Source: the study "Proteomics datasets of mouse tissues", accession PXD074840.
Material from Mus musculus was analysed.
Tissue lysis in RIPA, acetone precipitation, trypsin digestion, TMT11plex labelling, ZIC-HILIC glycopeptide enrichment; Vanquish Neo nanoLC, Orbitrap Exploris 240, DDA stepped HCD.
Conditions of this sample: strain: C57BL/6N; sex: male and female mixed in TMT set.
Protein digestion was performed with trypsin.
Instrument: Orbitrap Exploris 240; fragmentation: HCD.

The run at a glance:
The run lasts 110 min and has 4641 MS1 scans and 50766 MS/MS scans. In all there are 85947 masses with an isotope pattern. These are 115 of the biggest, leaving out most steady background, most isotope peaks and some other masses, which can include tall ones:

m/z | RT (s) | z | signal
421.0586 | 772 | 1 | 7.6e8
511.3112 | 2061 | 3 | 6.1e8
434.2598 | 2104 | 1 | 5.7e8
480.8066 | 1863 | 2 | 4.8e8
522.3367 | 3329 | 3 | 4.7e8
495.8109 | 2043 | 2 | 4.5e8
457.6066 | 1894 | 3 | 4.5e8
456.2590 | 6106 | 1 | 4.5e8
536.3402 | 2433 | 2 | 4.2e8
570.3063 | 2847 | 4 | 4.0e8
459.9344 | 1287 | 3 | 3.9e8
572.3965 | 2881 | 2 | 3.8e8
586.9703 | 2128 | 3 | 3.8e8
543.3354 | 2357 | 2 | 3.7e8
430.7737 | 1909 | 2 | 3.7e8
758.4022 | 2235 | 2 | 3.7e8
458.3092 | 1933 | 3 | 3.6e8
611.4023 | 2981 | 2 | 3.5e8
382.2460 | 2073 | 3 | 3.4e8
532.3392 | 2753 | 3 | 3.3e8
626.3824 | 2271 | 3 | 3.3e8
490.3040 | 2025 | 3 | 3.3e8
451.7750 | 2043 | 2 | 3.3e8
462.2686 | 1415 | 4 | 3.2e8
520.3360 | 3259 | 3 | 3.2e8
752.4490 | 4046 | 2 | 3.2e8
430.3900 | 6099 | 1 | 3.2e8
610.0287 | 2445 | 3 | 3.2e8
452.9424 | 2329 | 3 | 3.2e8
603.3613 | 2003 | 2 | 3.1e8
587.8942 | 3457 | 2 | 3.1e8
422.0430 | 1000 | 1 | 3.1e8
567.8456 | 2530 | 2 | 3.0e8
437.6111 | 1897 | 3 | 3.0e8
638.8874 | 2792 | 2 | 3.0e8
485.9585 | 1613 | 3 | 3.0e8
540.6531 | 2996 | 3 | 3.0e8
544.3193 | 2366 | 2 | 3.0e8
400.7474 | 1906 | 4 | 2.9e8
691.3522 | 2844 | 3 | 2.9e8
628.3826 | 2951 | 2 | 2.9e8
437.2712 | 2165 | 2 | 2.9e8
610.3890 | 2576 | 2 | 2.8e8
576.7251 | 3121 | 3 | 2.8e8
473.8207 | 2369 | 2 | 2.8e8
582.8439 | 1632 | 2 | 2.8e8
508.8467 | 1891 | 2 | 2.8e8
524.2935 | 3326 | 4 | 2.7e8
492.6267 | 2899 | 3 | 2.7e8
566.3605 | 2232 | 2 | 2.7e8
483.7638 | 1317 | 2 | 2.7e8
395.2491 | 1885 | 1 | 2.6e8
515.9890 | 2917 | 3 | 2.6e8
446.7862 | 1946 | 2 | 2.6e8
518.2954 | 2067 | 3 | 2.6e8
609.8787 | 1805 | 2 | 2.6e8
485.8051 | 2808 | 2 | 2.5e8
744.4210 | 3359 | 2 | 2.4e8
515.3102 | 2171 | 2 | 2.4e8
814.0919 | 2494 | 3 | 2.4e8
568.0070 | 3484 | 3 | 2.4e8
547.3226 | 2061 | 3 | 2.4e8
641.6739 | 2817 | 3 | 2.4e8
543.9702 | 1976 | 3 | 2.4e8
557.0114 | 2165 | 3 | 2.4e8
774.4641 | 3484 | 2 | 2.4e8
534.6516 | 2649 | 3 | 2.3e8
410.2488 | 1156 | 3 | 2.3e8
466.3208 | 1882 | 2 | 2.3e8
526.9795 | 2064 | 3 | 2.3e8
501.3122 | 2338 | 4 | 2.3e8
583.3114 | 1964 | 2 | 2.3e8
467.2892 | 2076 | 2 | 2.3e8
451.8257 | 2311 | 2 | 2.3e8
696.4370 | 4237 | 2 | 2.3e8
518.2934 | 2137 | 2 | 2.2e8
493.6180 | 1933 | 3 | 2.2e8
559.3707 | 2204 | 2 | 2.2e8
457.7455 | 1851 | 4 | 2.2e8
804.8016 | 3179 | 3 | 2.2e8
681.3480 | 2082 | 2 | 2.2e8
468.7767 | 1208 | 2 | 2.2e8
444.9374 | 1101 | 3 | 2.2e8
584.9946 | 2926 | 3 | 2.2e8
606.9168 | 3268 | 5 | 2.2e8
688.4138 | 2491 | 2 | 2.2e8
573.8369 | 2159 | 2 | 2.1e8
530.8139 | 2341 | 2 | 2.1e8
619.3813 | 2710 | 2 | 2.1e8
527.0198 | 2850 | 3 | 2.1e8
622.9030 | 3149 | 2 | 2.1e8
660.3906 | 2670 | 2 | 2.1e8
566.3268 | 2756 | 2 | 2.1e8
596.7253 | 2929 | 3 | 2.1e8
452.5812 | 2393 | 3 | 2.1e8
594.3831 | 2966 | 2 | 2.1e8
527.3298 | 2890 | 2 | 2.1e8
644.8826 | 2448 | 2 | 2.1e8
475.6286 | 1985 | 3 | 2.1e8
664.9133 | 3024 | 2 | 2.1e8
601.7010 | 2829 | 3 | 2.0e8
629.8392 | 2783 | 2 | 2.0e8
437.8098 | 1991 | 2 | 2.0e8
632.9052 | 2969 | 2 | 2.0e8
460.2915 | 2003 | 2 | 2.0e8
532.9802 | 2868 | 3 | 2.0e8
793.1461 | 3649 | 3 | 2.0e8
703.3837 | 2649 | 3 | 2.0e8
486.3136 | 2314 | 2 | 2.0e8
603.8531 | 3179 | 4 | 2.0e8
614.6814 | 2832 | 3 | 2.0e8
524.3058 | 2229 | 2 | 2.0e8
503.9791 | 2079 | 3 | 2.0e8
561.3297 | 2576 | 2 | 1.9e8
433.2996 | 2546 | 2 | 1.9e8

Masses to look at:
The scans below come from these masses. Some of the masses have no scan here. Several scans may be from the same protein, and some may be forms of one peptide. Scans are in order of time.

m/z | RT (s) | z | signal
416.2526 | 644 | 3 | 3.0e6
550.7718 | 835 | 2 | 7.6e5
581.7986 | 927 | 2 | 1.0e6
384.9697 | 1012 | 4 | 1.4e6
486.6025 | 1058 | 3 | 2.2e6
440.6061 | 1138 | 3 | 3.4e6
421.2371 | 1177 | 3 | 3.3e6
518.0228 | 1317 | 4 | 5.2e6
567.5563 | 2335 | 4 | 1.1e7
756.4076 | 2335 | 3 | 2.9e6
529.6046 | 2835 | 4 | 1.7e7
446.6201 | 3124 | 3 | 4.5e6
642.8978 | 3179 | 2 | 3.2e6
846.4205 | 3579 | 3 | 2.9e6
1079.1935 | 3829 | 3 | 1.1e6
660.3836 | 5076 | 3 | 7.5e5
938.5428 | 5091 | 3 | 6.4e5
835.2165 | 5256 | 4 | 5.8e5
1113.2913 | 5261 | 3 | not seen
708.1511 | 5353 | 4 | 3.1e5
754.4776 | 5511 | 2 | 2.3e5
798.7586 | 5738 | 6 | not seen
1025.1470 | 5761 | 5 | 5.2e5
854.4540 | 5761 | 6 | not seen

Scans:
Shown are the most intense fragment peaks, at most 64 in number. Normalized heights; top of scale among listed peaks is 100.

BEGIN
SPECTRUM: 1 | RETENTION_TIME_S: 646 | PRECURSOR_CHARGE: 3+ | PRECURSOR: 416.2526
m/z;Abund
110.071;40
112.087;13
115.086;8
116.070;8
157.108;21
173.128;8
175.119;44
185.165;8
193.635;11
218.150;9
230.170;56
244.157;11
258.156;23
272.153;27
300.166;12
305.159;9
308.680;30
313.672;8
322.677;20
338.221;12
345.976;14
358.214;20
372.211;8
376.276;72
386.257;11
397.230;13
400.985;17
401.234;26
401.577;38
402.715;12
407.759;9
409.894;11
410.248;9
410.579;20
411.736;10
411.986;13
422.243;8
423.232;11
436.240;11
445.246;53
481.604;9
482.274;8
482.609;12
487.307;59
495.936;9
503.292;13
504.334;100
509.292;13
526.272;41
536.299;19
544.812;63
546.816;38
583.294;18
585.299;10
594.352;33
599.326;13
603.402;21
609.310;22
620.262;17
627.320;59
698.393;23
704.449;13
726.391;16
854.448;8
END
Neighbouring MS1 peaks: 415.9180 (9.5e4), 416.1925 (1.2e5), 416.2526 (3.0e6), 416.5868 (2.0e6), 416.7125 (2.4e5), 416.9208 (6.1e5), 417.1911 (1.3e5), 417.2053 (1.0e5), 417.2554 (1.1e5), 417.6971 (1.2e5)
Sequences that fit: {"RRTETVQK(+229.16)": "firm"}
Source protein: Chloride intracellular channel protein 1 (Clic1, Q9Z1Q5)
Ion assignments: {"y1": 376.28, "y2": 504.33, "y3": 603.40, "y4": 704.45, "b2^2": 157.11, "b4^2": 272.15, "b5^2": 322.68, "b6^2": 372.21, "b7^2": 436.24, "y2-17": 487.31, "y2-17^2": 244.16, "b3-17": 397.23, "b4-17": 526.27, "b5-17": 627.32, "b5-18^2": 313.67, "b6-17": 726.39, "b7-17": 854.45, "p-18^3": 410.25, "p-17^3": 410.58, "immonium R-17": 112.09, "intact tag": 230.17}

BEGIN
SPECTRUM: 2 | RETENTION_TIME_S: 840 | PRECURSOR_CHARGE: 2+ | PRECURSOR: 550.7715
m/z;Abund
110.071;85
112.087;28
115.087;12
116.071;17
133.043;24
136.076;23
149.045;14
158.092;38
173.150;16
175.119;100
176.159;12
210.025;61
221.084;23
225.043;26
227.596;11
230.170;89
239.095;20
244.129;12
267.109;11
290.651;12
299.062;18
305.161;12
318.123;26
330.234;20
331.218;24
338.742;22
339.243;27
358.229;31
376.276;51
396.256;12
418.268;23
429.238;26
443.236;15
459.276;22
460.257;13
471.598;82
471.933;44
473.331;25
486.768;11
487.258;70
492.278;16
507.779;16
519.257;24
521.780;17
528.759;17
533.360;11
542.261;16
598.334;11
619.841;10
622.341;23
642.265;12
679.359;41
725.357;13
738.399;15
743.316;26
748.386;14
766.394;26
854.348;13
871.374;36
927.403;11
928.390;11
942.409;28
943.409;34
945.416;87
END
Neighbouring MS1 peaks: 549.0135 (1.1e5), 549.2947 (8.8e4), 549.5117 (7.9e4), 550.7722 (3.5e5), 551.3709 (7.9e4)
Sequences that fit: {"(+229.16)-QTYGSC(+57.02)R": "firm"}
Source protein: Serine beta-lactamase-like protein LACTB, mitochondrial (Lactb, Q9EP89)
Ion assignments: {"y1": 175.12, "y5": 642.27, "y6": 743.32, "b1": 358.23, "b2": 459.28, "b3": 622.34, "b4": 679.36, "b5": 766.39, "y1-17": 158.09, "y2-17": 318.12, "b5-18": 748.39, "a1": 330.23, "a5": 738.40, "p-17^2": 542.26, "immonium R-17": 112.09, "immonium C(cam)": 133.04, "immonium Y": 136.08, "intact tag": 230.17}

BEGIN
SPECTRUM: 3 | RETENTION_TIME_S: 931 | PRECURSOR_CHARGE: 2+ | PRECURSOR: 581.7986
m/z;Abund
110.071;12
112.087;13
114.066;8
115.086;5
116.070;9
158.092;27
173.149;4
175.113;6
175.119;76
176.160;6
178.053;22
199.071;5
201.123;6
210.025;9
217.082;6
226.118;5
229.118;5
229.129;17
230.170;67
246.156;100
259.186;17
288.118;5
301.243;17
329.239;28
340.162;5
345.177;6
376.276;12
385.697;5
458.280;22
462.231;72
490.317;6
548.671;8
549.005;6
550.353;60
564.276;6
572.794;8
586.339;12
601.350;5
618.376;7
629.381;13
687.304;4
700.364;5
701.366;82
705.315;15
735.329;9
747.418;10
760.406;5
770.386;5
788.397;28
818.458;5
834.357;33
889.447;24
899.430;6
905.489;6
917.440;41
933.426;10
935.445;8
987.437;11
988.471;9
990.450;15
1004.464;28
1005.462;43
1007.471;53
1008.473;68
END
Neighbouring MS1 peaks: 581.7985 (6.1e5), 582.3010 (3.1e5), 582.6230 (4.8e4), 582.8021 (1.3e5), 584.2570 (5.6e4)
Sequences that fit: {"(+229.16)-VEQDSEAR": "firm"}
Source protein: Serine beta-lactamase-like protein LACTB, mitochondrial (Lactb, Q9EP89)
Ion assignments: {"y1": 175.12, "y2": 246.16, "y4": 462.23, "y6": 705.32, "y7": 834.36, "b1": 329.24, "b2": 458.28, "b3": 586.34, "b4": 701.37, "b5": 788.40, "b6": 917.44, "b7": 988.47, "y1-17": 158.09, "y2-17": 229.13, "y6-18": 687.30, "b5-18": 770.39, "b6-18": 899.43, "a1": 301.24, "a5": 760.41, "a6": 889.45, "p-18^2": 572.79, "SE-18 internal": 199.07, "SE internal": 217.08, "SEA internal": 288.12, "immonium R-17": 112.09, "intact tag": 230.17}

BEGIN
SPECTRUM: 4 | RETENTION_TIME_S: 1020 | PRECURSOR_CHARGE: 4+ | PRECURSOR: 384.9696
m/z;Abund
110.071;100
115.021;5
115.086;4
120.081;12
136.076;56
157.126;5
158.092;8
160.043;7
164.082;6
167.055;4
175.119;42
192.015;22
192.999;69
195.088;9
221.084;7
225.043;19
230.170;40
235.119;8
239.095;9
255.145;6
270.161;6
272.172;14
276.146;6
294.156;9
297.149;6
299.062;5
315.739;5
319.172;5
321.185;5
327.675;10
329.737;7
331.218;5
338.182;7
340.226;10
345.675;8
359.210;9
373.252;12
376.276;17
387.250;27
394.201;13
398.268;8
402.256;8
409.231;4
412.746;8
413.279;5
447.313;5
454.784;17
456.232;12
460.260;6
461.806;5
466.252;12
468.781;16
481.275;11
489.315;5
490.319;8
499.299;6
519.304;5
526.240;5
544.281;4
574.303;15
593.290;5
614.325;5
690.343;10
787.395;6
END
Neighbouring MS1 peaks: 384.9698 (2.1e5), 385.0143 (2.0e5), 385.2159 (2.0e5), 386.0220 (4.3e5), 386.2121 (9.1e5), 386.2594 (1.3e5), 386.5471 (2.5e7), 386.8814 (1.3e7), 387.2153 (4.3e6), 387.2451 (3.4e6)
Sequences that fit: {"(+229.16)-SEM(+15.99)PPVQFK(+229.16)": "tentative", "(+229.16)-ETEEK(+229.16)MRR": "speculative"}
Source protein: Rap1 GTPase-GDP dissociation stimulator 1 (Rap1gds1, E9Q912), if the peptide is right
Ion assignments for the first candidate: {"y1": 376.28, "b3": 593.29, "b4": 690.34, "b5": 787.40, "immonium F": 120.08, "intact tag": 230.17}

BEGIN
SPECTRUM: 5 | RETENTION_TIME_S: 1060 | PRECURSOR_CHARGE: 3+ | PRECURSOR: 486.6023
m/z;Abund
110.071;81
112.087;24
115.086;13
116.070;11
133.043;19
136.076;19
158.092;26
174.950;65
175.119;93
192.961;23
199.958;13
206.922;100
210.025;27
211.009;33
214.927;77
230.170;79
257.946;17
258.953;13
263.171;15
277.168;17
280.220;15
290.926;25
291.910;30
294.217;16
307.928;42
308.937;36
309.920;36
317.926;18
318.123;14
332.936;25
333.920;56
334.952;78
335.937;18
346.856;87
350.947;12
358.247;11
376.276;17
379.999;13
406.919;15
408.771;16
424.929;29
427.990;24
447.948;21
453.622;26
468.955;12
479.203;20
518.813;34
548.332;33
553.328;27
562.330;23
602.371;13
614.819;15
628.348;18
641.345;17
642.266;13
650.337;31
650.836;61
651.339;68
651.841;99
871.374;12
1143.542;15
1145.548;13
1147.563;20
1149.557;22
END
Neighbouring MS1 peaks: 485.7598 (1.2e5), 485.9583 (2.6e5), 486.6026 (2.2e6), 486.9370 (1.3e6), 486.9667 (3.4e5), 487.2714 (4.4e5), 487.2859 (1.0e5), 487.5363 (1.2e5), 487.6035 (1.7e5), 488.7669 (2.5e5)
Sequences that fit: {"(+229.16)-K(+229.16)QTYGSC(+57.02)R": "firm"}
Source protein: Serine beta-lactamase-like protein LACTB, mitochondrial (Lactb, Q9EP89)
Ion assignments: {"y1": 175.12, "y4": 479.20, "y5": 642.27, "y7": 871.37, "b1^2": 294.22, "b2^2": 358.25, "b3^2": 408.77, "b5^2": 518.81, "b6^2": 562.33, "y1-17": 158.09, "y2-17": 318.12, "b6-18^2": 553.33, "immonium R-17": 112.09, "immonium C(cam)": 133.04, "immonium Y": 136.08, "intact tag": 230.17}

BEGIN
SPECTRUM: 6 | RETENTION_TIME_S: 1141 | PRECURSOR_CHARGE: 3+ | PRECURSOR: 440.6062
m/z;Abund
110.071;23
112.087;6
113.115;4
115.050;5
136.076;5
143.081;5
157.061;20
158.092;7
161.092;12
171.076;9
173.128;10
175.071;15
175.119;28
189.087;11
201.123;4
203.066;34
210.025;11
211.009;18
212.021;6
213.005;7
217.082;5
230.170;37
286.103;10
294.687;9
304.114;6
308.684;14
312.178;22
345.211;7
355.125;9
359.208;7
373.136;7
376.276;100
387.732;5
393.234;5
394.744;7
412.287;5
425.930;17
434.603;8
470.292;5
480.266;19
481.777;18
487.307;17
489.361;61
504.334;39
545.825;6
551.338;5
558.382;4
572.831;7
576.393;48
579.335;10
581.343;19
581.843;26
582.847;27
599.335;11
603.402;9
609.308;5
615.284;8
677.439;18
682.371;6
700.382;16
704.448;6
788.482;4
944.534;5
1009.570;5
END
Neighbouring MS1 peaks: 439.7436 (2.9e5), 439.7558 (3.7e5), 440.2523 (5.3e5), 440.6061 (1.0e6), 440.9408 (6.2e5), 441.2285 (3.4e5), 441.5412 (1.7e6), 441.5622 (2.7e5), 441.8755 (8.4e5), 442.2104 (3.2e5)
Against scan 1, this peptide measures about 73.06 Da heavier. Recurring here: that scan's y1, y2, y3 and y4. Shifted by that mass, divided by the ion's charge: scan 1's b4^2 to 308.68 (b3^2 here), b5^2 to 359.21 (b4^2 here).
Sequences that fit: {"(+229.16)-RTETVQK(+229.16)": "firm"}
Source protein: Chloride intracellular channel protein 1 (Clic1, Q9Z1Q5)
Ion assignments: {"y1": 376.28, "y2": 504.33, "y3": 603.40, "y4": 704.45, "b3^2": 308.68, "b4^2": 359.21, "b6": 944.53, "y2-17": 487.31, "b2-17": 470.29, "b3-17": 599.34, "b4-17": 700.38, "p-18^3": 434.60, "immonium R-17": 112.09, "intact tag": 230.17}

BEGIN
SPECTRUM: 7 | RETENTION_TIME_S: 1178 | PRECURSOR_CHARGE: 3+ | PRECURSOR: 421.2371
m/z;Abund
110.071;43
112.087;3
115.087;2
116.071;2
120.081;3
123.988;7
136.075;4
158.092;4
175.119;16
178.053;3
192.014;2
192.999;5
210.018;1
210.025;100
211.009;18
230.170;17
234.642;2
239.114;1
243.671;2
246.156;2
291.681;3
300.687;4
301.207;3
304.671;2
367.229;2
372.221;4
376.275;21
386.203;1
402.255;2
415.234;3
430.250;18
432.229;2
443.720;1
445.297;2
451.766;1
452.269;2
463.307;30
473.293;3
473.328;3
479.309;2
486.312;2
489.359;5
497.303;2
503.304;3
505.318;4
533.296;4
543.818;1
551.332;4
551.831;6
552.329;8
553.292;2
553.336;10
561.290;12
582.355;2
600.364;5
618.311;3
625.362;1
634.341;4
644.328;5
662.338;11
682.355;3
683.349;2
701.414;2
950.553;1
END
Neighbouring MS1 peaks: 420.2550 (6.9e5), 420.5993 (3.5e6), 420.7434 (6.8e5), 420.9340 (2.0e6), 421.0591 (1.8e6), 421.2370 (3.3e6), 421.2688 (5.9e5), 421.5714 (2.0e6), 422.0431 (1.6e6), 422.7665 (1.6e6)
Sequences that fit: {"(+229.16)-AEMTHSK(+229.16)": "firm"}
Source protein: Epithelial cell adhesion molecule (Epcam, Q99JW5)
Ion assignments: {"y1": 376.28, "y2": 463.31, "y3": 600.36, "y3^2": 300.69, "y4": 701.41, "b1": 301.21, "b2": 430.25, "b3": 561.29, "b4": 662.34, "b6^2": 443.72, "y2-18": 445.30, "y3-18": 582.36, "y3-18^2": 291.68, "b4-18": 644.33, "a2": 402.26, "a3": 533.30, "a4": 634.34, "p-18^3": 415.23, "immonium H": 110.07, "intact tag": 230.17}

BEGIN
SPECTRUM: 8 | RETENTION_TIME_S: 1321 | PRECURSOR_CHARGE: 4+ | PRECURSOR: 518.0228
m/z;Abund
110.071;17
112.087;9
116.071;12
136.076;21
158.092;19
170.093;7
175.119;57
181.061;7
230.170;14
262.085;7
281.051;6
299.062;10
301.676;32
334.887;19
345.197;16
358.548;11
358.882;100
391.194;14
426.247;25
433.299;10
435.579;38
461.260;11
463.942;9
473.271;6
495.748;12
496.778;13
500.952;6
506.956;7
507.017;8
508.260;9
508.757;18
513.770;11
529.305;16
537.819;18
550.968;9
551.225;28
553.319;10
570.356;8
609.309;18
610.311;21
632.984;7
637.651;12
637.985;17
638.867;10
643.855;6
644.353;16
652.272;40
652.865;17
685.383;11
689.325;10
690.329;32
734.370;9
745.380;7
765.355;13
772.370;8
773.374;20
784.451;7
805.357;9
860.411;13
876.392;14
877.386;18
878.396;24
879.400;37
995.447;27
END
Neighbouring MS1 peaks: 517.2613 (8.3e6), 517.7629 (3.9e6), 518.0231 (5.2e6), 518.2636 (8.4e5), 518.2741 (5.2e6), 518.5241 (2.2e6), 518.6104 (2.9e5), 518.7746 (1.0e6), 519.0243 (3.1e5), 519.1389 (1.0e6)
Sequences that fit: {"(+229.16)-RTDK(+229.16)DTEITC(+57.02)SER": "firm"}
Source protein: Epithelial cell adhesion molecule (Epcam, Q99JW5)
Ion assignments: {"y1": 175.12, "y3": 391.19, "y4": 551.23, "y5": 652.27, "y6": 765.36, "y8": 995.45, "y10^2": 734.37, "b3^2": 301.68, "b5^2": 537.82, "b5^3": 358.88, "b7^2": 652.87, "b7^3": 435.58, "b8^3": 473.27, "b9^3": 506.96, "y1-17": 158.09, "y7-18": 876.39, "b5-17^2": 529.31, "b7-18^2": 643.86, "b7-17^2": 644.35, "p-17^4": 513.77, "TC(+57.02) internal": 262.09, "immonium R-17": 112.09, "intact tag": 230.17}

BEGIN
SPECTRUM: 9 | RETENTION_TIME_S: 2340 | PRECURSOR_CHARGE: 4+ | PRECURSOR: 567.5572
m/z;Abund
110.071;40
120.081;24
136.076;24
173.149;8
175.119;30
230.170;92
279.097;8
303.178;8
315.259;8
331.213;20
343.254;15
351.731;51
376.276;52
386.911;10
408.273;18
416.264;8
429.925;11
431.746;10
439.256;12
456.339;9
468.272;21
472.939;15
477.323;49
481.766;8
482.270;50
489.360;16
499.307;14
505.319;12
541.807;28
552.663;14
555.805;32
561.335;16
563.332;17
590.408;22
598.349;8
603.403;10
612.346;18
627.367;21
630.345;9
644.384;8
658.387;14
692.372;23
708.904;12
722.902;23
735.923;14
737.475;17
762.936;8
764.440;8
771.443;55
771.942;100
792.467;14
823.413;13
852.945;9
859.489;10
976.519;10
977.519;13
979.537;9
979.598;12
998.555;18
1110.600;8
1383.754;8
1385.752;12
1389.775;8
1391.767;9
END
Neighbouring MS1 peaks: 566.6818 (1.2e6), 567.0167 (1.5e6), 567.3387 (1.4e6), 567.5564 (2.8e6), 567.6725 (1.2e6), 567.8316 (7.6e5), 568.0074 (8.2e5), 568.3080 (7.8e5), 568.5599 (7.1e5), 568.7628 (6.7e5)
Sequences that fit: {"(+229.16)-RK(+229.16)PMSQEEMEFIQR": "firm"}
Source protein: Alpha-ketoglutarate dehydrogenase component 4 (Kgd4, Q9CQX8)
Ion assignments: {"y1": 175.12, "y2": 303.18, "y3": 416.26, "y4": 563.33, "y5": 692.37, "y6": 823.41, "b7^2": 658.39, "b7^3": 439.26, "b8^2": 722.90, "b8^3": 482.27, "b10^2": 852.95, "immonium F": 120.08, "intact tag": 230.17}

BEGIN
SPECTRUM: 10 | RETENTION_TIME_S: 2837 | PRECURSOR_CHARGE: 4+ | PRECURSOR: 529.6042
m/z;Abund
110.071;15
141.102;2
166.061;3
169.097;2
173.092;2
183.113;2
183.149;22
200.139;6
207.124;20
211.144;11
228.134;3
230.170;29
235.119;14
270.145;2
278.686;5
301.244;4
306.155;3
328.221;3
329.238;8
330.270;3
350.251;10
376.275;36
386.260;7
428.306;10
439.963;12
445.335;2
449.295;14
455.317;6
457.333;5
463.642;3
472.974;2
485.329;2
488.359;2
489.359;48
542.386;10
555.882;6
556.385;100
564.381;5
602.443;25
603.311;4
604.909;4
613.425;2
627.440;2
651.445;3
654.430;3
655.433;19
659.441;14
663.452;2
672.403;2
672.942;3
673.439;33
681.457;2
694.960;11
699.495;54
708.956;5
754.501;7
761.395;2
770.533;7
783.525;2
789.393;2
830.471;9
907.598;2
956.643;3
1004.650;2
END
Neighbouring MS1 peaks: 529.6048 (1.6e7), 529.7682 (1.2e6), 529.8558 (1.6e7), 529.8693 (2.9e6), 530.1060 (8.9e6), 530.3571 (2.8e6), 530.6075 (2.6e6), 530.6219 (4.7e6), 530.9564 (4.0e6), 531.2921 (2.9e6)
Sequences that fit: {"(+229.16)-VVQVVK(+229.16)PHAPLIK(+229.16)": "firm"}
Source protein: Alpha-ketoglutarate dehydrogenase component 4 (Kgd4, Q9CQX8)
Ion assignments: {"y1": 376.28, "y2": 489.36, "y3": 602.44, "y4": 699.50, "y4^2": 350.25, "y5": 770.53, "y6": 907.60, "y7": 1004.65, "y8^2": 681.46, "b1": 329.24, "b2": 428.31, "b4": 655.43, "b5": 754.50, "b6^2": 556.39, "b7^2": 604.91, "b8^2": 673.44, "b8^3": 449.30, "b9^2": 708.96, "b9^3": 472.97, "y8-17^2": 672.94, "a1": 301.24, "a4": 627.44, "AP-28 internal": 141.10, "AP internal": 169.10, "PL-28 internal": 183.15, "VQ-28 internal": 200.14, "PH-28 internal": 207.12, "PL internal": 211.14, "VQ internal": 228.13, "PH internal": 235.12, "PHA internal": 306.16, "K(+229.16)P internal": 455.32, "VK(+229.16) internal": 457.33, "immonium H": 110.07, "intact tag": 230.17}

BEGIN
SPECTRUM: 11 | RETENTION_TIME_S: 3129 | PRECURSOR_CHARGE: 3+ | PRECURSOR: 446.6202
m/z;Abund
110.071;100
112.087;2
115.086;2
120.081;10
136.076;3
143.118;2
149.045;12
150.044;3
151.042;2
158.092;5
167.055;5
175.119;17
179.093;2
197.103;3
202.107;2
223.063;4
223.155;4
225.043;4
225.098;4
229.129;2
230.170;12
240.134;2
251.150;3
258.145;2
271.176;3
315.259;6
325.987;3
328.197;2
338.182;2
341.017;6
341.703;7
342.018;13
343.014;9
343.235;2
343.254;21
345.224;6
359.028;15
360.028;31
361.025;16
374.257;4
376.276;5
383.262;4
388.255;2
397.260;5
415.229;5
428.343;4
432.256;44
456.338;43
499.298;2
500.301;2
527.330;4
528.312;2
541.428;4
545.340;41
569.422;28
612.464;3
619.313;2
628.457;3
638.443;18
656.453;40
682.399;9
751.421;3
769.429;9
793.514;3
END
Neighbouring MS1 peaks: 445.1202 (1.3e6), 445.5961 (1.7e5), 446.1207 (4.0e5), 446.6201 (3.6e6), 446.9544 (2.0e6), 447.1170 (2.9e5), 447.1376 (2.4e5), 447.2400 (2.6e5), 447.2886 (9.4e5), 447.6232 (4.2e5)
Sequences that fit: {"(+229.16)-LLISHLSGIR": "firm"}
Source protein: Serine beta-lactamase-like protein LACTB, mitochondrial (Lactb, Q9EP89)
Ion assignments: {"y1": 175.12, "y3": 345.22, "y4": 432.26, "y5": 545.34, "y6": 682.40, "y6^2": 341.70, "y7": 769.43, "b1": 343.25, "b2": 456.34, "b3": 569.42, "b4": 656.45, "b5": 793.51, "b5^2": 397.26, "y1-17": 158.09, "y2-17": 271.18, "y3-17": 328.20, "y4-17": 415.23, "y5-18": 527.33, "y5-17": 528.31, "y7-18": 751.42, "b4-18": 638.44, "b5-18^2": 388.26, "a1": 315.26, "a2": 428.34, "a3": 541.43, "a4": 628.46, "SH-28 internal": 197.10, "HL-28 internal": 223.16, "SH internal": 225.10, "LSG-18 internal": 240.13, "HL internal": 251.15, "LSG internal": 258.15, "ISH internal": 338.18, "immonium H": 110.07, "immonium R-17": 112.09, "intact tag": 230.17}

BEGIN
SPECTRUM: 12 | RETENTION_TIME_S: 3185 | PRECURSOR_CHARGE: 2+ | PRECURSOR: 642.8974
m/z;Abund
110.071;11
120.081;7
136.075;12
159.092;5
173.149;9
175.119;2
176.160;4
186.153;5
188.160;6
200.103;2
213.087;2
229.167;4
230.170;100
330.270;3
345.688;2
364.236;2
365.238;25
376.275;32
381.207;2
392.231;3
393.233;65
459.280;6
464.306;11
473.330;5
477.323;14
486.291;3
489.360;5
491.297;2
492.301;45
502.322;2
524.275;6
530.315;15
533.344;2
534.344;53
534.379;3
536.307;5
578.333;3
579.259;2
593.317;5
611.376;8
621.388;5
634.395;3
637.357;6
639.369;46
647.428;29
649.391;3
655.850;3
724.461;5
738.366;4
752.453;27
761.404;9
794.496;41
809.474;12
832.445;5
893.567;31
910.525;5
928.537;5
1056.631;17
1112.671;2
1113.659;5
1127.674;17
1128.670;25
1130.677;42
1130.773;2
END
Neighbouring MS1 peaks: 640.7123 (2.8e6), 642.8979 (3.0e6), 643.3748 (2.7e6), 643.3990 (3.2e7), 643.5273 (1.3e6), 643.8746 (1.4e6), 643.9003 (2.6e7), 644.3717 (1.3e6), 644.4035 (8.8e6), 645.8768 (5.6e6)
Sequences that fit: {"IIIHGFIDK(+229.16)": "good"}
Source protein: Pancreatic triacylglycerol lipase (Pnlip, Q6P8U6)
Ion assignments: {"y1": 376.28, "y2": 491.30, "b4": 477.32, "b5": 534.34, "b7": 794.50, "p-17^2": 634.40, "immonium H": 110.07, "immonium F": 120.08, "intact tag": 230.17}

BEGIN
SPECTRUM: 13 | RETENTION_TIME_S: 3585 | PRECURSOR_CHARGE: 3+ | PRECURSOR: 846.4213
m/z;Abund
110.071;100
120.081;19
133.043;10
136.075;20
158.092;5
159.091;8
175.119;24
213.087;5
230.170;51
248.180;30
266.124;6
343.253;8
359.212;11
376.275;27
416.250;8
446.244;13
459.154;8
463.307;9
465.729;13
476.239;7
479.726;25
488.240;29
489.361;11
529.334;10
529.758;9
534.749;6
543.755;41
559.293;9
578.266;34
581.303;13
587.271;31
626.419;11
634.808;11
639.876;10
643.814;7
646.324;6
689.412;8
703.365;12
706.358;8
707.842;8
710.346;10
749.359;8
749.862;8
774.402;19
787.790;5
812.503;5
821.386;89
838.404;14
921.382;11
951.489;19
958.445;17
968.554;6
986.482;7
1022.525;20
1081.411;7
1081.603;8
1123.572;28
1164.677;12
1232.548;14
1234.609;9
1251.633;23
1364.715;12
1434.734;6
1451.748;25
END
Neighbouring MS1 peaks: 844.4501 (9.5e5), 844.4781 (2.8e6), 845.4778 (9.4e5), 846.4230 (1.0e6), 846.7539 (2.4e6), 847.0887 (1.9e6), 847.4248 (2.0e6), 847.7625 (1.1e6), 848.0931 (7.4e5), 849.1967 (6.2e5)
Sequences that fit: {"(+229.16)-ESPYDHQSLQTALQEAFTSR": "firm"}
Source protein: Epithelial cell adhesion molecule (Epcam, Q99JW5)
Ion assignments: {"y1": 175.12, "y5": 581.30, "y6": 710.35, "y7": 838.40, "y8": 951.49, "y9": 1022.53, "y10": 1123.57, "y11": 1251.63, "y12": 1364.72, "y13": 1451.75, "b1": 359.21, "b2": 446.24, "b4": 706.36, "b5": 821.39, "b6": 958.45, "b6^2": 479.73, "b7^2": 543.76, "b8^2": 587.27, "b9^2": 643.81, "b10^2": 707.84, "y1-17": 158.09, "y11-17": 1234.61, "b7-18^2": 534.75, "b8-18^2": 578.27, "b9-18^2": 634.81, "b11-18^2": 749.36, "HQ internal": 266.12, "immonium H": 110.07, "immonium F": 120.08, "immonium Y": 136.08, "intact tag": 230.17, "b11-18^2 13C": 749.86}

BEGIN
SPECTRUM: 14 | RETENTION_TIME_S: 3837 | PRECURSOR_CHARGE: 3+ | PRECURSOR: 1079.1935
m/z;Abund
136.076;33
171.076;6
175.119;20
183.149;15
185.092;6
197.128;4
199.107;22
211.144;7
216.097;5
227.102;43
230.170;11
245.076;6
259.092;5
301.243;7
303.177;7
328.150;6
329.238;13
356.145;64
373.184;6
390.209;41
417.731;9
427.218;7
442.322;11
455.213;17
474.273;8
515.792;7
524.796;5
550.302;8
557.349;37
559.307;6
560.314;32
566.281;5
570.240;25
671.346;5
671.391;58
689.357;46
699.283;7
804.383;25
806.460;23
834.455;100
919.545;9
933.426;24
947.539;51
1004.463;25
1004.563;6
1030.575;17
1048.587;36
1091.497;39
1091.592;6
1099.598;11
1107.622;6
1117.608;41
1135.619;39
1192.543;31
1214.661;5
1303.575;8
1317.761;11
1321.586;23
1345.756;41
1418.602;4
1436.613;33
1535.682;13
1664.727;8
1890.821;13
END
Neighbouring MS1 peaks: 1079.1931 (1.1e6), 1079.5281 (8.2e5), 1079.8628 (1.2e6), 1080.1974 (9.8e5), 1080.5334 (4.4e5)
Sequences that fit: {"(+229.16)-VLDNYLTSPLPEEVDETSAEDEGISQR": "firm"}
Source protein: Chloride intracellular channel protein 1 (Clic1, Q9Z1Q5)
Ion assignments: {"y1": 175.12, "y2": 303.18, "y3": 390.21, "y5": 560.31, "y6": 689.36, "y7": 804.38, "y8": 933.43, "y9": 1004.46, "y10": 1091.50, "y11": 1192.54, "y12": 1321.59, "y13": 1436.61, "y14": 1535.68, "y15": 1664.73, "y17": 1890.82, "b1": 329.24, "b2": 442.32, "b3": 557.35, "b4": 671.39, "b5": 834.46, "b6": 947.54, "b7": 1048.59, "b8": 1135.62, "b10": 1345.76, "y3-17": 373.18, "y6-18": 671.35, "y12-18": 1303.58, "y13-18": 1418.60, "b7-18": 1030.58, "b8-18": 1117.61, "b9-18": 1214.66, "a1": 301.24, "a5": 806.46, "a6": 919.55, "a8": 1107.62, "a10": 1317.76, "PL-28 internal": 183.15, "SP internal": 185.09, "PE-28 internal": 199.11, "PL internal": 211.14, "SQ internal": 216.10, "PE internal": 227.10, "DE internal": 245.08, "EE internal": 259.09, "PEE internal": 356.15, "PEEV internal": 455.21, "PLPEE internal": 566.28, "PEEVD internal": 570.24, "PEEVDE internal": 699.28, "immonium Y": 136.08, "intact tag": 230.17}

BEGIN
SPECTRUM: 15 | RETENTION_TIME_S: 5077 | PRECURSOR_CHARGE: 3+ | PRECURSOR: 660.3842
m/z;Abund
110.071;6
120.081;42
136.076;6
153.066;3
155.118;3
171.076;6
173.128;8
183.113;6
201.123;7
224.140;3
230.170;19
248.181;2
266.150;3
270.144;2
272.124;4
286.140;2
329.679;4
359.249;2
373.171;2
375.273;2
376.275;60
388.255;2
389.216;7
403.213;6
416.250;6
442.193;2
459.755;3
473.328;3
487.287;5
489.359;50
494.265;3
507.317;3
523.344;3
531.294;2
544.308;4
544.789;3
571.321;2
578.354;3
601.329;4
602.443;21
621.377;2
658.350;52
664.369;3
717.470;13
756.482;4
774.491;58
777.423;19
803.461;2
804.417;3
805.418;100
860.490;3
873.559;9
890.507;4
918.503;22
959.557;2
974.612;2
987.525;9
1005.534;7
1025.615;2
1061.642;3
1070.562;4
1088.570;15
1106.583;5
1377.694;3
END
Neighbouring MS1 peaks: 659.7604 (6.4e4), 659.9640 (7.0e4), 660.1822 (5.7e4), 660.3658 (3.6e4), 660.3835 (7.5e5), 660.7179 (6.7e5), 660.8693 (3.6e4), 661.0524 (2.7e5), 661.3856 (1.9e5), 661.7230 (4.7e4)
Sequences that fit: {"(+229.16)-WAGGGFLSTVGDLLK(+229.16)": "firm"}
Source protein: Serine beta-lactamase-like protein LACTB, mitochondrial (Lactb, Q9EP89)
Ion assignments: {"y1": 376.28, "y2": 489.36, "y3": 602.44, "y4": 717.47, "y5": 774.49, "y6": 873.56, "y7": 974.61, "y8": 1061.64, "b1": 416.25, "b2": 487.29, "b3": 544.31, "b4": 601.33, "b5": 658.35, "b6": 805.42, "b7": 918.50, "b8": 1005.53, "b9": 1106.58, "b12": 1377.69, "y1-17": 359.25, "y5-18": 756.48, "b8-18": 987.53, "b9-18": 1088.57, "a1": 388.26, "a6": 777.42, "a7": 890.51, "LS-28 internal": 173.13, "LS-18 internal": 183.11, "LS internal": 201.12, "VGD internal": 272.12, "GDL internal": 286.14, "TVGD internal": 373.17, "immonium F": 120.08, "intact tag": 230.17}

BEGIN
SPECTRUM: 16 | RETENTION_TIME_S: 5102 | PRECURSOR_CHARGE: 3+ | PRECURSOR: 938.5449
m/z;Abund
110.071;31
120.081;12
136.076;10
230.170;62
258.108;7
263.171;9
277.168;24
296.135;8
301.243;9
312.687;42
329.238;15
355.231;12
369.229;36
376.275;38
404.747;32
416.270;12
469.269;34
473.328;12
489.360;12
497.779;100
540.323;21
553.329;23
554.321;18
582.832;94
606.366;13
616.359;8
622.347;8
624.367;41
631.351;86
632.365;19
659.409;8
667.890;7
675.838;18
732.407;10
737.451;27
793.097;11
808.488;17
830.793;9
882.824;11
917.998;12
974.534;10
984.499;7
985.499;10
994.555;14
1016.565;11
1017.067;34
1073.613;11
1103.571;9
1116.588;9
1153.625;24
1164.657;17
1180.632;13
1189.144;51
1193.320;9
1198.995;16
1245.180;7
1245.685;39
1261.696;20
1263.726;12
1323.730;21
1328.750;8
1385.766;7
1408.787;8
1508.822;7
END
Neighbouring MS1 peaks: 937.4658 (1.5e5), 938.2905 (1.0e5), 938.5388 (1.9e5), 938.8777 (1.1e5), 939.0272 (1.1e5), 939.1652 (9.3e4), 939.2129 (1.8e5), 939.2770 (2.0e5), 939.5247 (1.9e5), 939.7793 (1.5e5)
Sequences that fit: {"(+229.16)-SLFDDK(+229.16)AVEIEELTYIIK(+229.16)": "good"}
Source protein: Syntaxin-5 (Stx5, Q8K1E0)
Ion assignments: {"y1": 376.28, "y2": 489.36, "b6": 1164.66, "b6^2": 582.83, "b8^2": 667.89, "b9^2": 732.41, "b12^2": 918.00, "b13^2": 974.53, "b14-17^2": 1016.57, "immonium F": 120.08, "immonium Y": 136.08, "intact tag": 230.17}
Probably mixed in: (+229.16)-VSHALAEGLGVIAC(+57.02)IGEK(+229.16)LDEREAGITEK(+229.16) (4+, m/z 939.03): b2 416.27, b3 553.33, y3 606.37, b4 624.37, b5 737.45, b6 808.49, b8 994.56, y9 1261.70, b11 1263.73

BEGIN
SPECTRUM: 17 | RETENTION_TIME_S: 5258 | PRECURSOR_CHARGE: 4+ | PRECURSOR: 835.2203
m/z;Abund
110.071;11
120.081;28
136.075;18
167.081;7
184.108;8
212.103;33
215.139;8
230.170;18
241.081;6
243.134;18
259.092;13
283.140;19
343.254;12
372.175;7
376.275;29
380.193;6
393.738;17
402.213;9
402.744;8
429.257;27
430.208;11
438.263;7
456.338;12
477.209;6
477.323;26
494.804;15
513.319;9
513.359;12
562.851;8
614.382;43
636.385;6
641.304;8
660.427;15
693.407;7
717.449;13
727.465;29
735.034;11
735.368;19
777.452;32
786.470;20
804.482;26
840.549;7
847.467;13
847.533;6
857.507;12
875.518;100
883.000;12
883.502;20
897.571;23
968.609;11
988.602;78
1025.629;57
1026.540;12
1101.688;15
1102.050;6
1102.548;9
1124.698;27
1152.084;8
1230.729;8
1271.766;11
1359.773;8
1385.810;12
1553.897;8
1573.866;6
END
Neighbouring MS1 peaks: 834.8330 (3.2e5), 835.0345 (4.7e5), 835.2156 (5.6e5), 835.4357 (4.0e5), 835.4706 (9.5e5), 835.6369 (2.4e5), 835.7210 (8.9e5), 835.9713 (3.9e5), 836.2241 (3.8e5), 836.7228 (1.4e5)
Sequences that fit: {"(+229.16)-IIGFGSALLEEVDPNPANFVGAGIIHTK(+229.16)": "firm"}
Source protein: AP-2 complex subunit alpha-2 (Ap2a2, P17427)
Ion assignments: {"y1": 376.28, "y2": 477.32, "y3": 614.38, "y4": 727.47, "y5": 840.55, "y6": 897.57, "y7": 968.61, "y8": 1025.63, "y8^2": 513.32, "y9": 1124.70, "y9^2": 562.85, "y10": 1271.77, "y10^2": 636.39, "y11": 1385.81, "y11^2": 693.41, "y13": 1553.90, "y13^2": 777.45, "y15^2": 883.00, "b1": 343.25, "b2": 456.34, "b3": 513.36, "b4": 660.43, "b5": 717.45, "b6": 804.48, "b7": 875.52, "b8": 988.60, "b9": 1101.69, "b10": 1230.73, "b11": 1359.77, "b13": 1573.87, "b6-18": 786.47, "b7-18": 857.51, "PN-28 internal": 184.11, "PN internal": 212.10, "LE-28 internal": 215.14, "EE-18 internal": 241.08, "LE internal": 243.13, "EE internal": 259.09, "NPA internal": 283.14, "LEE internal": 372.18, "PNPA internal": 380.19, "PANF internal": 430.21, "PNPANF internal": 641.30, "immonium H": 110.07, "immonium F": 120.08, "intact tag": 230.17, "y15^2 13C": 883.50}

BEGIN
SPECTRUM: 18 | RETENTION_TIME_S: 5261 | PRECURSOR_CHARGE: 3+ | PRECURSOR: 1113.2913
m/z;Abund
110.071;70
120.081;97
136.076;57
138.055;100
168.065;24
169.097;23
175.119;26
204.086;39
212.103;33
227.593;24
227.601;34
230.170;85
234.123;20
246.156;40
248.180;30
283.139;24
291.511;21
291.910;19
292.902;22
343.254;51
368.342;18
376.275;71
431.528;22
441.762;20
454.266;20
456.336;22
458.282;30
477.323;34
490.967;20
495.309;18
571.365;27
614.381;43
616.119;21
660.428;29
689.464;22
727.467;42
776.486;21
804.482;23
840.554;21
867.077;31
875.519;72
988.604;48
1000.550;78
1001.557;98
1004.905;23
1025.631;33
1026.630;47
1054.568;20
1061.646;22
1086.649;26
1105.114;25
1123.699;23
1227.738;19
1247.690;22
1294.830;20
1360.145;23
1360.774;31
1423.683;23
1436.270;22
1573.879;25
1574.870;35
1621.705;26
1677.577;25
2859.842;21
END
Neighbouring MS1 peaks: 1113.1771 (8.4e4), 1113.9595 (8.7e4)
Same neutral mass as scan 17, at another charge and at about the same time. Recurring here: that scan's b8, b13, y1, y2, y3, y4, y5 and y8.
Sequences that fit: {"(+229.16)-IIGFGSALLEEVDPNPANFVGAGIIHTK(+229.16)": "firm"}
Source protein: AP-2 complex subunit alpha-2 (Ap2a2, P17427)
Ion assignments: {"y1": 376.28, "y2": 477.32, "y3": 614.38, "y4": 727.47, "y5": 840.55, "y8": 1025.63, "y18^2": 1054.57, "b1": 343.25, "b2": 456.34, "b4": 660.43, "b6": 804.48, "b7": 875.52, "b8": 988.60, "b13": 1573.88, "a6": 776.49, "NPA internal": 283.14, "immonium H": 110.07, "immonium F": 120.08, "intact tag": 230.17, "b13 13C": 1574.87}

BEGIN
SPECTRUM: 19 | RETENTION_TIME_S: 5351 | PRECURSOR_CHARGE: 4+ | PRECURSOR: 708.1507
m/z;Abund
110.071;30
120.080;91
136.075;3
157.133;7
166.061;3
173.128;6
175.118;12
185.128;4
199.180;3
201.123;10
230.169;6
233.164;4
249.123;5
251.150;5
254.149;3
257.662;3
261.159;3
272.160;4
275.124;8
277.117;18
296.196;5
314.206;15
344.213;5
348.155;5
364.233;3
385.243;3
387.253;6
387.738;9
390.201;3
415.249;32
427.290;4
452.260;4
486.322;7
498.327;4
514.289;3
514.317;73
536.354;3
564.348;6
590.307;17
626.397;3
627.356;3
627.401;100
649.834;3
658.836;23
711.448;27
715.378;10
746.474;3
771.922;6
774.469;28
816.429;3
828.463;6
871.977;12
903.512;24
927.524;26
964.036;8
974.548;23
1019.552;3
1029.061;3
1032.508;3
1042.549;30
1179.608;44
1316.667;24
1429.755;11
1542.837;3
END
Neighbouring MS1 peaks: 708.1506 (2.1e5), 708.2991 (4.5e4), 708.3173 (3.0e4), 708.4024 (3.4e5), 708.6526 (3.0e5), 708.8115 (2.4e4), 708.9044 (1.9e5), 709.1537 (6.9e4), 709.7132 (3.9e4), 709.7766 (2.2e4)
Sequences that fit: {"(+229.16)-NAVLFEAISLIIHHDSEPNLLVR": "firm"}
Source protein: AP-2 complex subunit alpha-2 (Ap2a2, P17427)
Ion assignments: {"y1": 175.12, "y6": 711.45, "y8": 927.52, "y9": 1042.55, "y10": 1179.61, "y10^2": 590.31, "y11": 1316.67, "y11^2": 658.84, "y12": 1429.76, "y12^2": 715.38, "y13": 1542.84, "y13^2": 771.92, "y14^2": 828.46, "y15^2": 871.98, "y17^2": 964.04, "b1": 344.21, "b2": 415.25, "b3": 514.32, "b4": 627.40, "b5": 774.47, "b6": 903.51, "b7": 974.55, "y11-18^2": 649.83, "y18-18^2": 1019.55, "a2": 387.25, "a3": 486.32, "a5": 746.47, "AI-28 internal": 157.13, "IS-28 internal": 173.13, "AI internal": 185.13, "IS internal": 201.12, "LF-28 internal": 233.16, "FE-28 internal": 249.12, "IH internal": 251.15, "AIS-18 internal": 254.15, "LF internal": 261.16, "AIS internal": 272.16, "HH internal": 275.12, "FE internal": 277.12, "ISL-18 internal": 296.20, "ISL internal": 314.21, "FEA internal": 348.16, "IIH internal": 364.23, "AISL internal": 385.24, "LFE internal": 390.20, "ISLI internal": 427.29, "immonium H": 110.07, "immonium F": 120.08, "intact tag": 230.17}

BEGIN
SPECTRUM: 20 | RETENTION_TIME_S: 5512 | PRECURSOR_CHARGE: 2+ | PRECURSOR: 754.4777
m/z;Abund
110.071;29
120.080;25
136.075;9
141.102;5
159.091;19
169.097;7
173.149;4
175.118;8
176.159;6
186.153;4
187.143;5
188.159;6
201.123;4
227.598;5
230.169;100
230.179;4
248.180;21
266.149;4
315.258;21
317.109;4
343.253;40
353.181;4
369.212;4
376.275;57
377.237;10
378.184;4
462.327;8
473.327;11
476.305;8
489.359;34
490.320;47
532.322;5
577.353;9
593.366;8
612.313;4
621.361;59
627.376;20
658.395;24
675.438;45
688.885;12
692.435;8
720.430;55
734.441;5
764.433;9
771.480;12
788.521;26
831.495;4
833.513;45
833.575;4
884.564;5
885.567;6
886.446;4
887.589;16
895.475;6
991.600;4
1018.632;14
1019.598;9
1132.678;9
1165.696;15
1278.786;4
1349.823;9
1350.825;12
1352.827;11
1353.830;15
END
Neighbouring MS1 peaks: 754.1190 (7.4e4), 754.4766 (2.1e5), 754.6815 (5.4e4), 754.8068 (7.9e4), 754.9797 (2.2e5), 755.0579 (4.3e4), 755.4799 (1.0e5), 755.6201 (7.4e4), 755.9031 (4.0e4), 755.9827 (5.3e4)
Sequences that fit: {"(+229.16)-LFMVLWLK(+229.16)": "firm"}
Source protein: Chloride intracellular channel protein 1 (Clic1, Q9Z1Q5)
Ion assignments: {"y1": 376.28, "y2": 489.36, "y3": 675.44, "y4": 788.52, "y5": 887.59, "y6": 1018.63, "y7": 1165.70, "b1": 343.25, "b2": 490.32, "b3": 621.36, "b4": 720.43, "b5": 833.51, "b6": 1019.60, "b7": 1132.68, "a1": 315.26, "a2": 462.33, "a3": 593.37, "a4": 692.44, "a6": 991.60, "FMV internal": 378.18, "immonium F": 120.08, "immonium W": 159.09, "intact tag": 230.17}

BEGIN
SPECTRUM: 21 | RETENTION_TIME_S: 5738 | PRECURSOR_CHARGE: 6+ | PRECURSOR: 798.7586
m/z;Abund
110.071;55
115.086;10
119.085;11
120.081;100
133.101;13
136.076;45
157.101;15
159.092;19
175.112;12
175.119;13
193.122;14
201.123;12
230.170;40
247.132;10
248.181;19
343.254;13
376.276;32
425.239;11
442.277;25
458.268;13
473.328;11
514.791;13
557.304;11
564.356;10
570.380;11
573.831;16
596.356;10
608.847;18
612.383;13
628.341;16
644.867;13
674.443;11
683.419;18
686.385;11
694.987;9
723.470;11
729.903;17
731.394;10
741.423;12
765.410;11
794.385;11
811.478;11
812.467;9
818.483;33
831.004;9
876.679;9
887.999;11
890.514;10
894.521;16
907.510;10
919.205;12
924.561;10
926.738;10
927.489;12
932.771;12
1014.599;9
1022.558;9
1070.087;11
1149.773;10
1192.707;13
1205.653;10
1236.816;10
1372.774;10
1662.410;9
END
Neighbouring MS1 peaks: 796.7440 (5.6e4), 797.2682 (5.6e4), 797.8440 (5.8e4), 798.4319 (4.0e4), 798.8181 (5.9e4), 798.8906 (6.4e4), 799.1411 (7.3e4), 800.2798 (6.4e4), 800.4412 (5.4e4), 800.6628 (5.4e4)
Sequences that fit: unassigned
Part of the spectrum fits: (+229.16)-LHPAPEATVAATC(+57.02)AFPSVQAAVDSTVQILQAAVPVAR (5+, m/z 798.03): y1 175.12, y4 442.28, y6 612.38, y7 683.42, y8 811.48, y9 924.56

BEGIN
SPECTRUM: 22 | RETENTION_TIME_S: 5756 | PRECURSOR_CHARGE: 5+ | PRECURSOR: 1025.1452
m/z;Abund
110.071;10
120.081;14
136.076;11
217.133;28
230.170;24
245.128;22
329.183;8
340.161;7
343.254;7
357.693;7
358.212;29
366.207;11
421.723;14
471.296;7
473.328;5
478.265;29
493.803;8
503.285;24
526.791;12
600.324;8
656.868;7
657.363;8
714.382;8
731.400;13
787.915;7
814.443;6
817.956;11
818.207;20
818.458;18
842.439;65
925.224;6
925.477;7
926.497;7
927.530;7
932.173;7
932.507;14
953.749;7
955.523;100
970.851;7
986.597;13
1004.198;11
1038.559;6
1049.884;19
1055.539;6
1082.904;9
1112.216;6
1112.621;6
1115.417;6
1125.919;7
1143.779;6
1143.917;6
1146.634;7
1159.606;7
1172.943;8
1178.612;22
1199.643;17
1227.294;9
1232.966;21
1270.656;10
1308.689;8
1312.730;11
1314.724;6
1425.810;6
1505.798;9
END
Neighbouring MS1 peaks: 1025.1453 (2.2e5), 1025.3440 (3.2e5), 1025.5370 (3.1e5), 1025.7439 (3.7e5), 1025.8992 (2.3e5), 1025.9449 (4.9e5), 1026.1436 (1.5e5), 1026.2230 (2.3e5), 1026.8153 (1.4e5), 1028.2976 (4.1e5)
Sequences that fit: {"(+229.16)-LC(+57.02)PGGQLPFLLYGTEVHTDTNK(+229.16)IEEFLEAMLC(+57.02)PPRYPK(+229.16)": "firm"}
Source protein: Chloride intracellular channel protein 1 (Clic1, Q9Z1Q5)
Ion assignments: {"y2": 473.33, "y6": 986.60, "y6^2": 493.80, "y7": 1146.63, "y10^2": 731.40, "y19^3": 932.17, "y21^2": 1505.80, "y21^3": 1004.20, "y22^3": 1049.88, "y23^3": 1082.90, "y24^3": 1125.92, "y25^3": 1159.61, "y26^3": 1178.61, "y27^3": 1232.97, "y28^3": 1270.66, "b1": 343.25, "b2": 503.29, "b4": 657.36, "b5": 714.38, "b6": 842.44, "b7": 955.52, "b9": 1199.64, "b10": 1312.73, "b11": 1425.81, "a6": 814.44, "a7": 927.53, "PF-28 internal": 217.13, "PF internal": 245.13, "PGGQ internal": 340.16, "LPF internal": 358.21, "LPFL internal": 471.30, "immonium H": 110.07, "immonium F": 120.08, "immonium Y": 136.08, "intact tag": 230.17, "y19^3 13C": 932.51}

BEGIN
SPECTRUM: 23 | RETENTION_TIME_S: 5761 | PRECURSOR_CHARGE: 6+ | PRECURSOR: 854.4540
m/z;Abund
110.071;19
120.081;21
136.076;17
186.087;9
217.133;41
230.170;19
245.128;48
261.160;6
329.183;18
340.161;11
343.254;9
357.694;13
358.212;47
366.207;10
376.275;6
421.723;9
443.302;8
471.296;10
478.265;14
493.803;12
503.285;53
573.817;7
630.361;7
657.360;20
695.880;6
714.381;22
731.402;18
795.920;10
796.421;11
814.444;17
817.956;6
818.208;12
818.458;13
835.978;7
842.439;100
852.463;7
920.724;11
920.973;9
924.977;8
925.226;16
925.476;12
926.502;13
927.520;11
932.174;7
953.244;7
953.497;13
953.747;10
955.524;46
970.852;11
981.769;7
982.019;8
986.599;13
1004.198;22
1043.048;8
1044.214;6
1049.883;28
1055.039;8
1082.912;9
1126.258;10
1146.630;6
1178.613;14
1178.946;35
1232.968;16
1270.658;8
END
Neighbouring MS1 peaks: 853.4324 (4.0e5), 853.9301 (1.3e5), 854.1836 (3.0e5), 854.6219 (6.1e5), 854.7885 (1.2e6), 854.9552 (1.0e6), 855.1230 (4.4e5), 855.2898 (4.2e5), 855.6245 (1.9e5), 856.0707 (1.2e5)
The same neutral mass as scan 22, in a different charge state and at about the same time. Shared peaks include scan 22's y10^2, y19^3, y21^3, y22^3, y23^3, y26^3, y27^3 and y28^3.
Sequences that fit: {"(+229.16)-LC(+57.02)PGGQLPFLLYGTEVHTDTNK(+229.16)IEEFLEAMLC(+57.02)PPRYPK(+229.16)": "firm"}
Source protein: Chloride intracellular channel protein 1 (Clic1, Q9Z1Q5)
Ion assignments: {"y1": 376.28, "y6": 986.60, "y6^2": 493.80, "y7": 1146.63, "y7^2": 573.82, "y8^2": 630.36, "y9^2": 695.88, "y10^2": 731.40, "y11^2": 795.92, "y12^2": 852.46, "y15^2": 1055.04, "y19^3": 932.17, "y21^3": 1004.20, "y22^3": 1049.88, "y23^3": 1082.91, "y26^3": 1178.61, "y27^3": 1232.97, "y28^3": 1270.66, "b1": 343.25, "b2": 503.29, "b4": 657.36, "b5": 714.38, "b6": 842.44, "b7": 955.52, "a6": 814.44, "GQ internal": 186.09, "PF-28 internal": 217.13, "PF internal": 245.13, "FL internal": 261.16, "PGGQ internal": 340.16, "LPF internal": 358.21, "LPFL internal": 471.30, "immonium H": 110.07, "immonium F": 120.08, "immonium Y": 136.08, "intact tag": 230.17, "y11^2 13C": 796.42, "y26^3 13C": 1178.95}

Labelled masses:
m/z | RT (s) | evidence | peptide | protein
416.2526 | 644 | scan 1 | RRTETVQK(+229.16) | Clic1
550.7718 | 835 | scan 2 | (+229.16)-QTYGSC(+57.02)R | Lactb
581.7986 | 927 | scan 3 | (+229.16)-VEQDSEAR | Lactb
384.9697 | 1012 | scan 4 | (+229.16)-SEM(+15.99)PPVQFK(+229.16) (only a guess) | Rap1gds1, if the peptide is right
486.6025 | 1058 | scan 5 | (+229.16)-K(+229.16)QTYGSC(+57.02)R | Lactb
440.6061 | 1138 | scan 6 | (+229.16)-RTETVQK(+229.16) | Clic1
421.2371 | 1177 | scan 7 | (+229.16)-AEMTHSK(+229.16) | Epcam
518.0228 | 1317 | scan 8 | (+229.16)-RTDK(+229.16)DTEITC(+57.02)SER | Epcam
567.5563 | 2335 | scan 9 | (+229.16)-RK(+229.16)PMSQEEMEFIQR | Kgd4
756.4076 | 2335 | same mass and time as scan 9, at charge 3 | (+229.16)-RK(+229.16)PMSQEEMEFIQR | Kgd4
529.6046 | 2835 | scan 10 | (+229.16)-VVQVVK(+229.16)PHAPLIK(+229.16) | Kgd4
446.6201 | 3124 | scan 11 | (+229.16)-LLISHLSGIR | Lactb
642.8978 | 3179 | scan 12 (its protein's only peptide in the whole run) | IIIHGFIDK(+229.16) | Pnlip (rests on one peptide)
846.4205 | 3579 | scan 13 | (+229.16)-ESPYDHQSLQTALQEAFTSR | Epcam
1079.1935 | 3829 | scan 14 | (+229.16)-VLDNYLTSPLPEEVDETSAEDEGISQR | Clic1
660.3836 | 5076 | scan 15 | (+229.16)-WAGGGFLSTVGDLLK(+229.16) | Lactb
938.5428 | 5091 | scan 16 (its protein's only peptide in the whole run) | (+229.16)-SLFDDK(+229.16)AVEIEELTYIIK(+229.16) | Stx5 (rests on one peptide)
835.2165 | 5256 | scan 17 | (+229.16)-IIGFGSALLEEVDPNPANFVGAGIIHTK(+229.16) | Ap2a2
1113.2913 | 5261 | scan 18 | (+229.16)-IIGFGSALLEEVDPNPANFVGAGIIHTK(+229.16) | Ap2a2
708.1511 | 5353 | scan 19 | (+229.16)-NAVLFEAISLIIHHDSEPNLLVR | Ap2a2
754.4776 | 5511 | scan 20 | (+229.16)-LFMVLWLK(+229.16) | Clic1
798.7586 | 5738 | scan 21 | not assigned | -
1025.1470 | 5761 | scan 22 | (+229.16)-LC(+57.02)PGGQLPFLLYGTEVHTDTNK(+229.16)IEEFLEAMLC(+57.02)PPRYPK(+229.16) | Clic1
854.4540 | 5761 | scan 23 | (+229.16)-LC(+57.02)PGGQLPFLLYGTEVHTDTNK(+229.16)IEEFLEAMLC(+57.02)PPRYPK(+229.16) | Clic1

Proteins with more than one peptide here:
- Scans 1, 6, 14, 20, 22 and 23: 5 peptides of Chloride intracellular channel protein 1 (Clic1, Q9Z1Q5). These scans cover residues 30-37, 50-95 and 139-165 of its 241 residues.
- Scans 2, 3, 5, 11 and 15: 5 peptides of Serine beta-lactamase-like protein LACTB, mitochondrial (Lactb, Q9EP89). These scans cover residues 210-219, 271-278, 399-413 and 474-481 of its 551 residues.
- Scans 7, 8 and 13: 3 peptides of Epithelial cell adhesion molecule (Epcam, Q99JW5). These scans cover residues 71-77, 126-138 and 154-173 of its 315 residues.
- Scans 9 and 10: 2 peptides of Alpha-ketoglutarate dehydrogenase component 4 (Kgd4, Q9CQX8). These scans cover residues 11-23 and 85-98 of its 102 residues.
- Scans 17, 18 and 19: 2 peptides of AP-2 complex subunit alpha-2 (Ap2a2, P17427). These scans cover residues 306-328 and 869-896 of its 938 residues.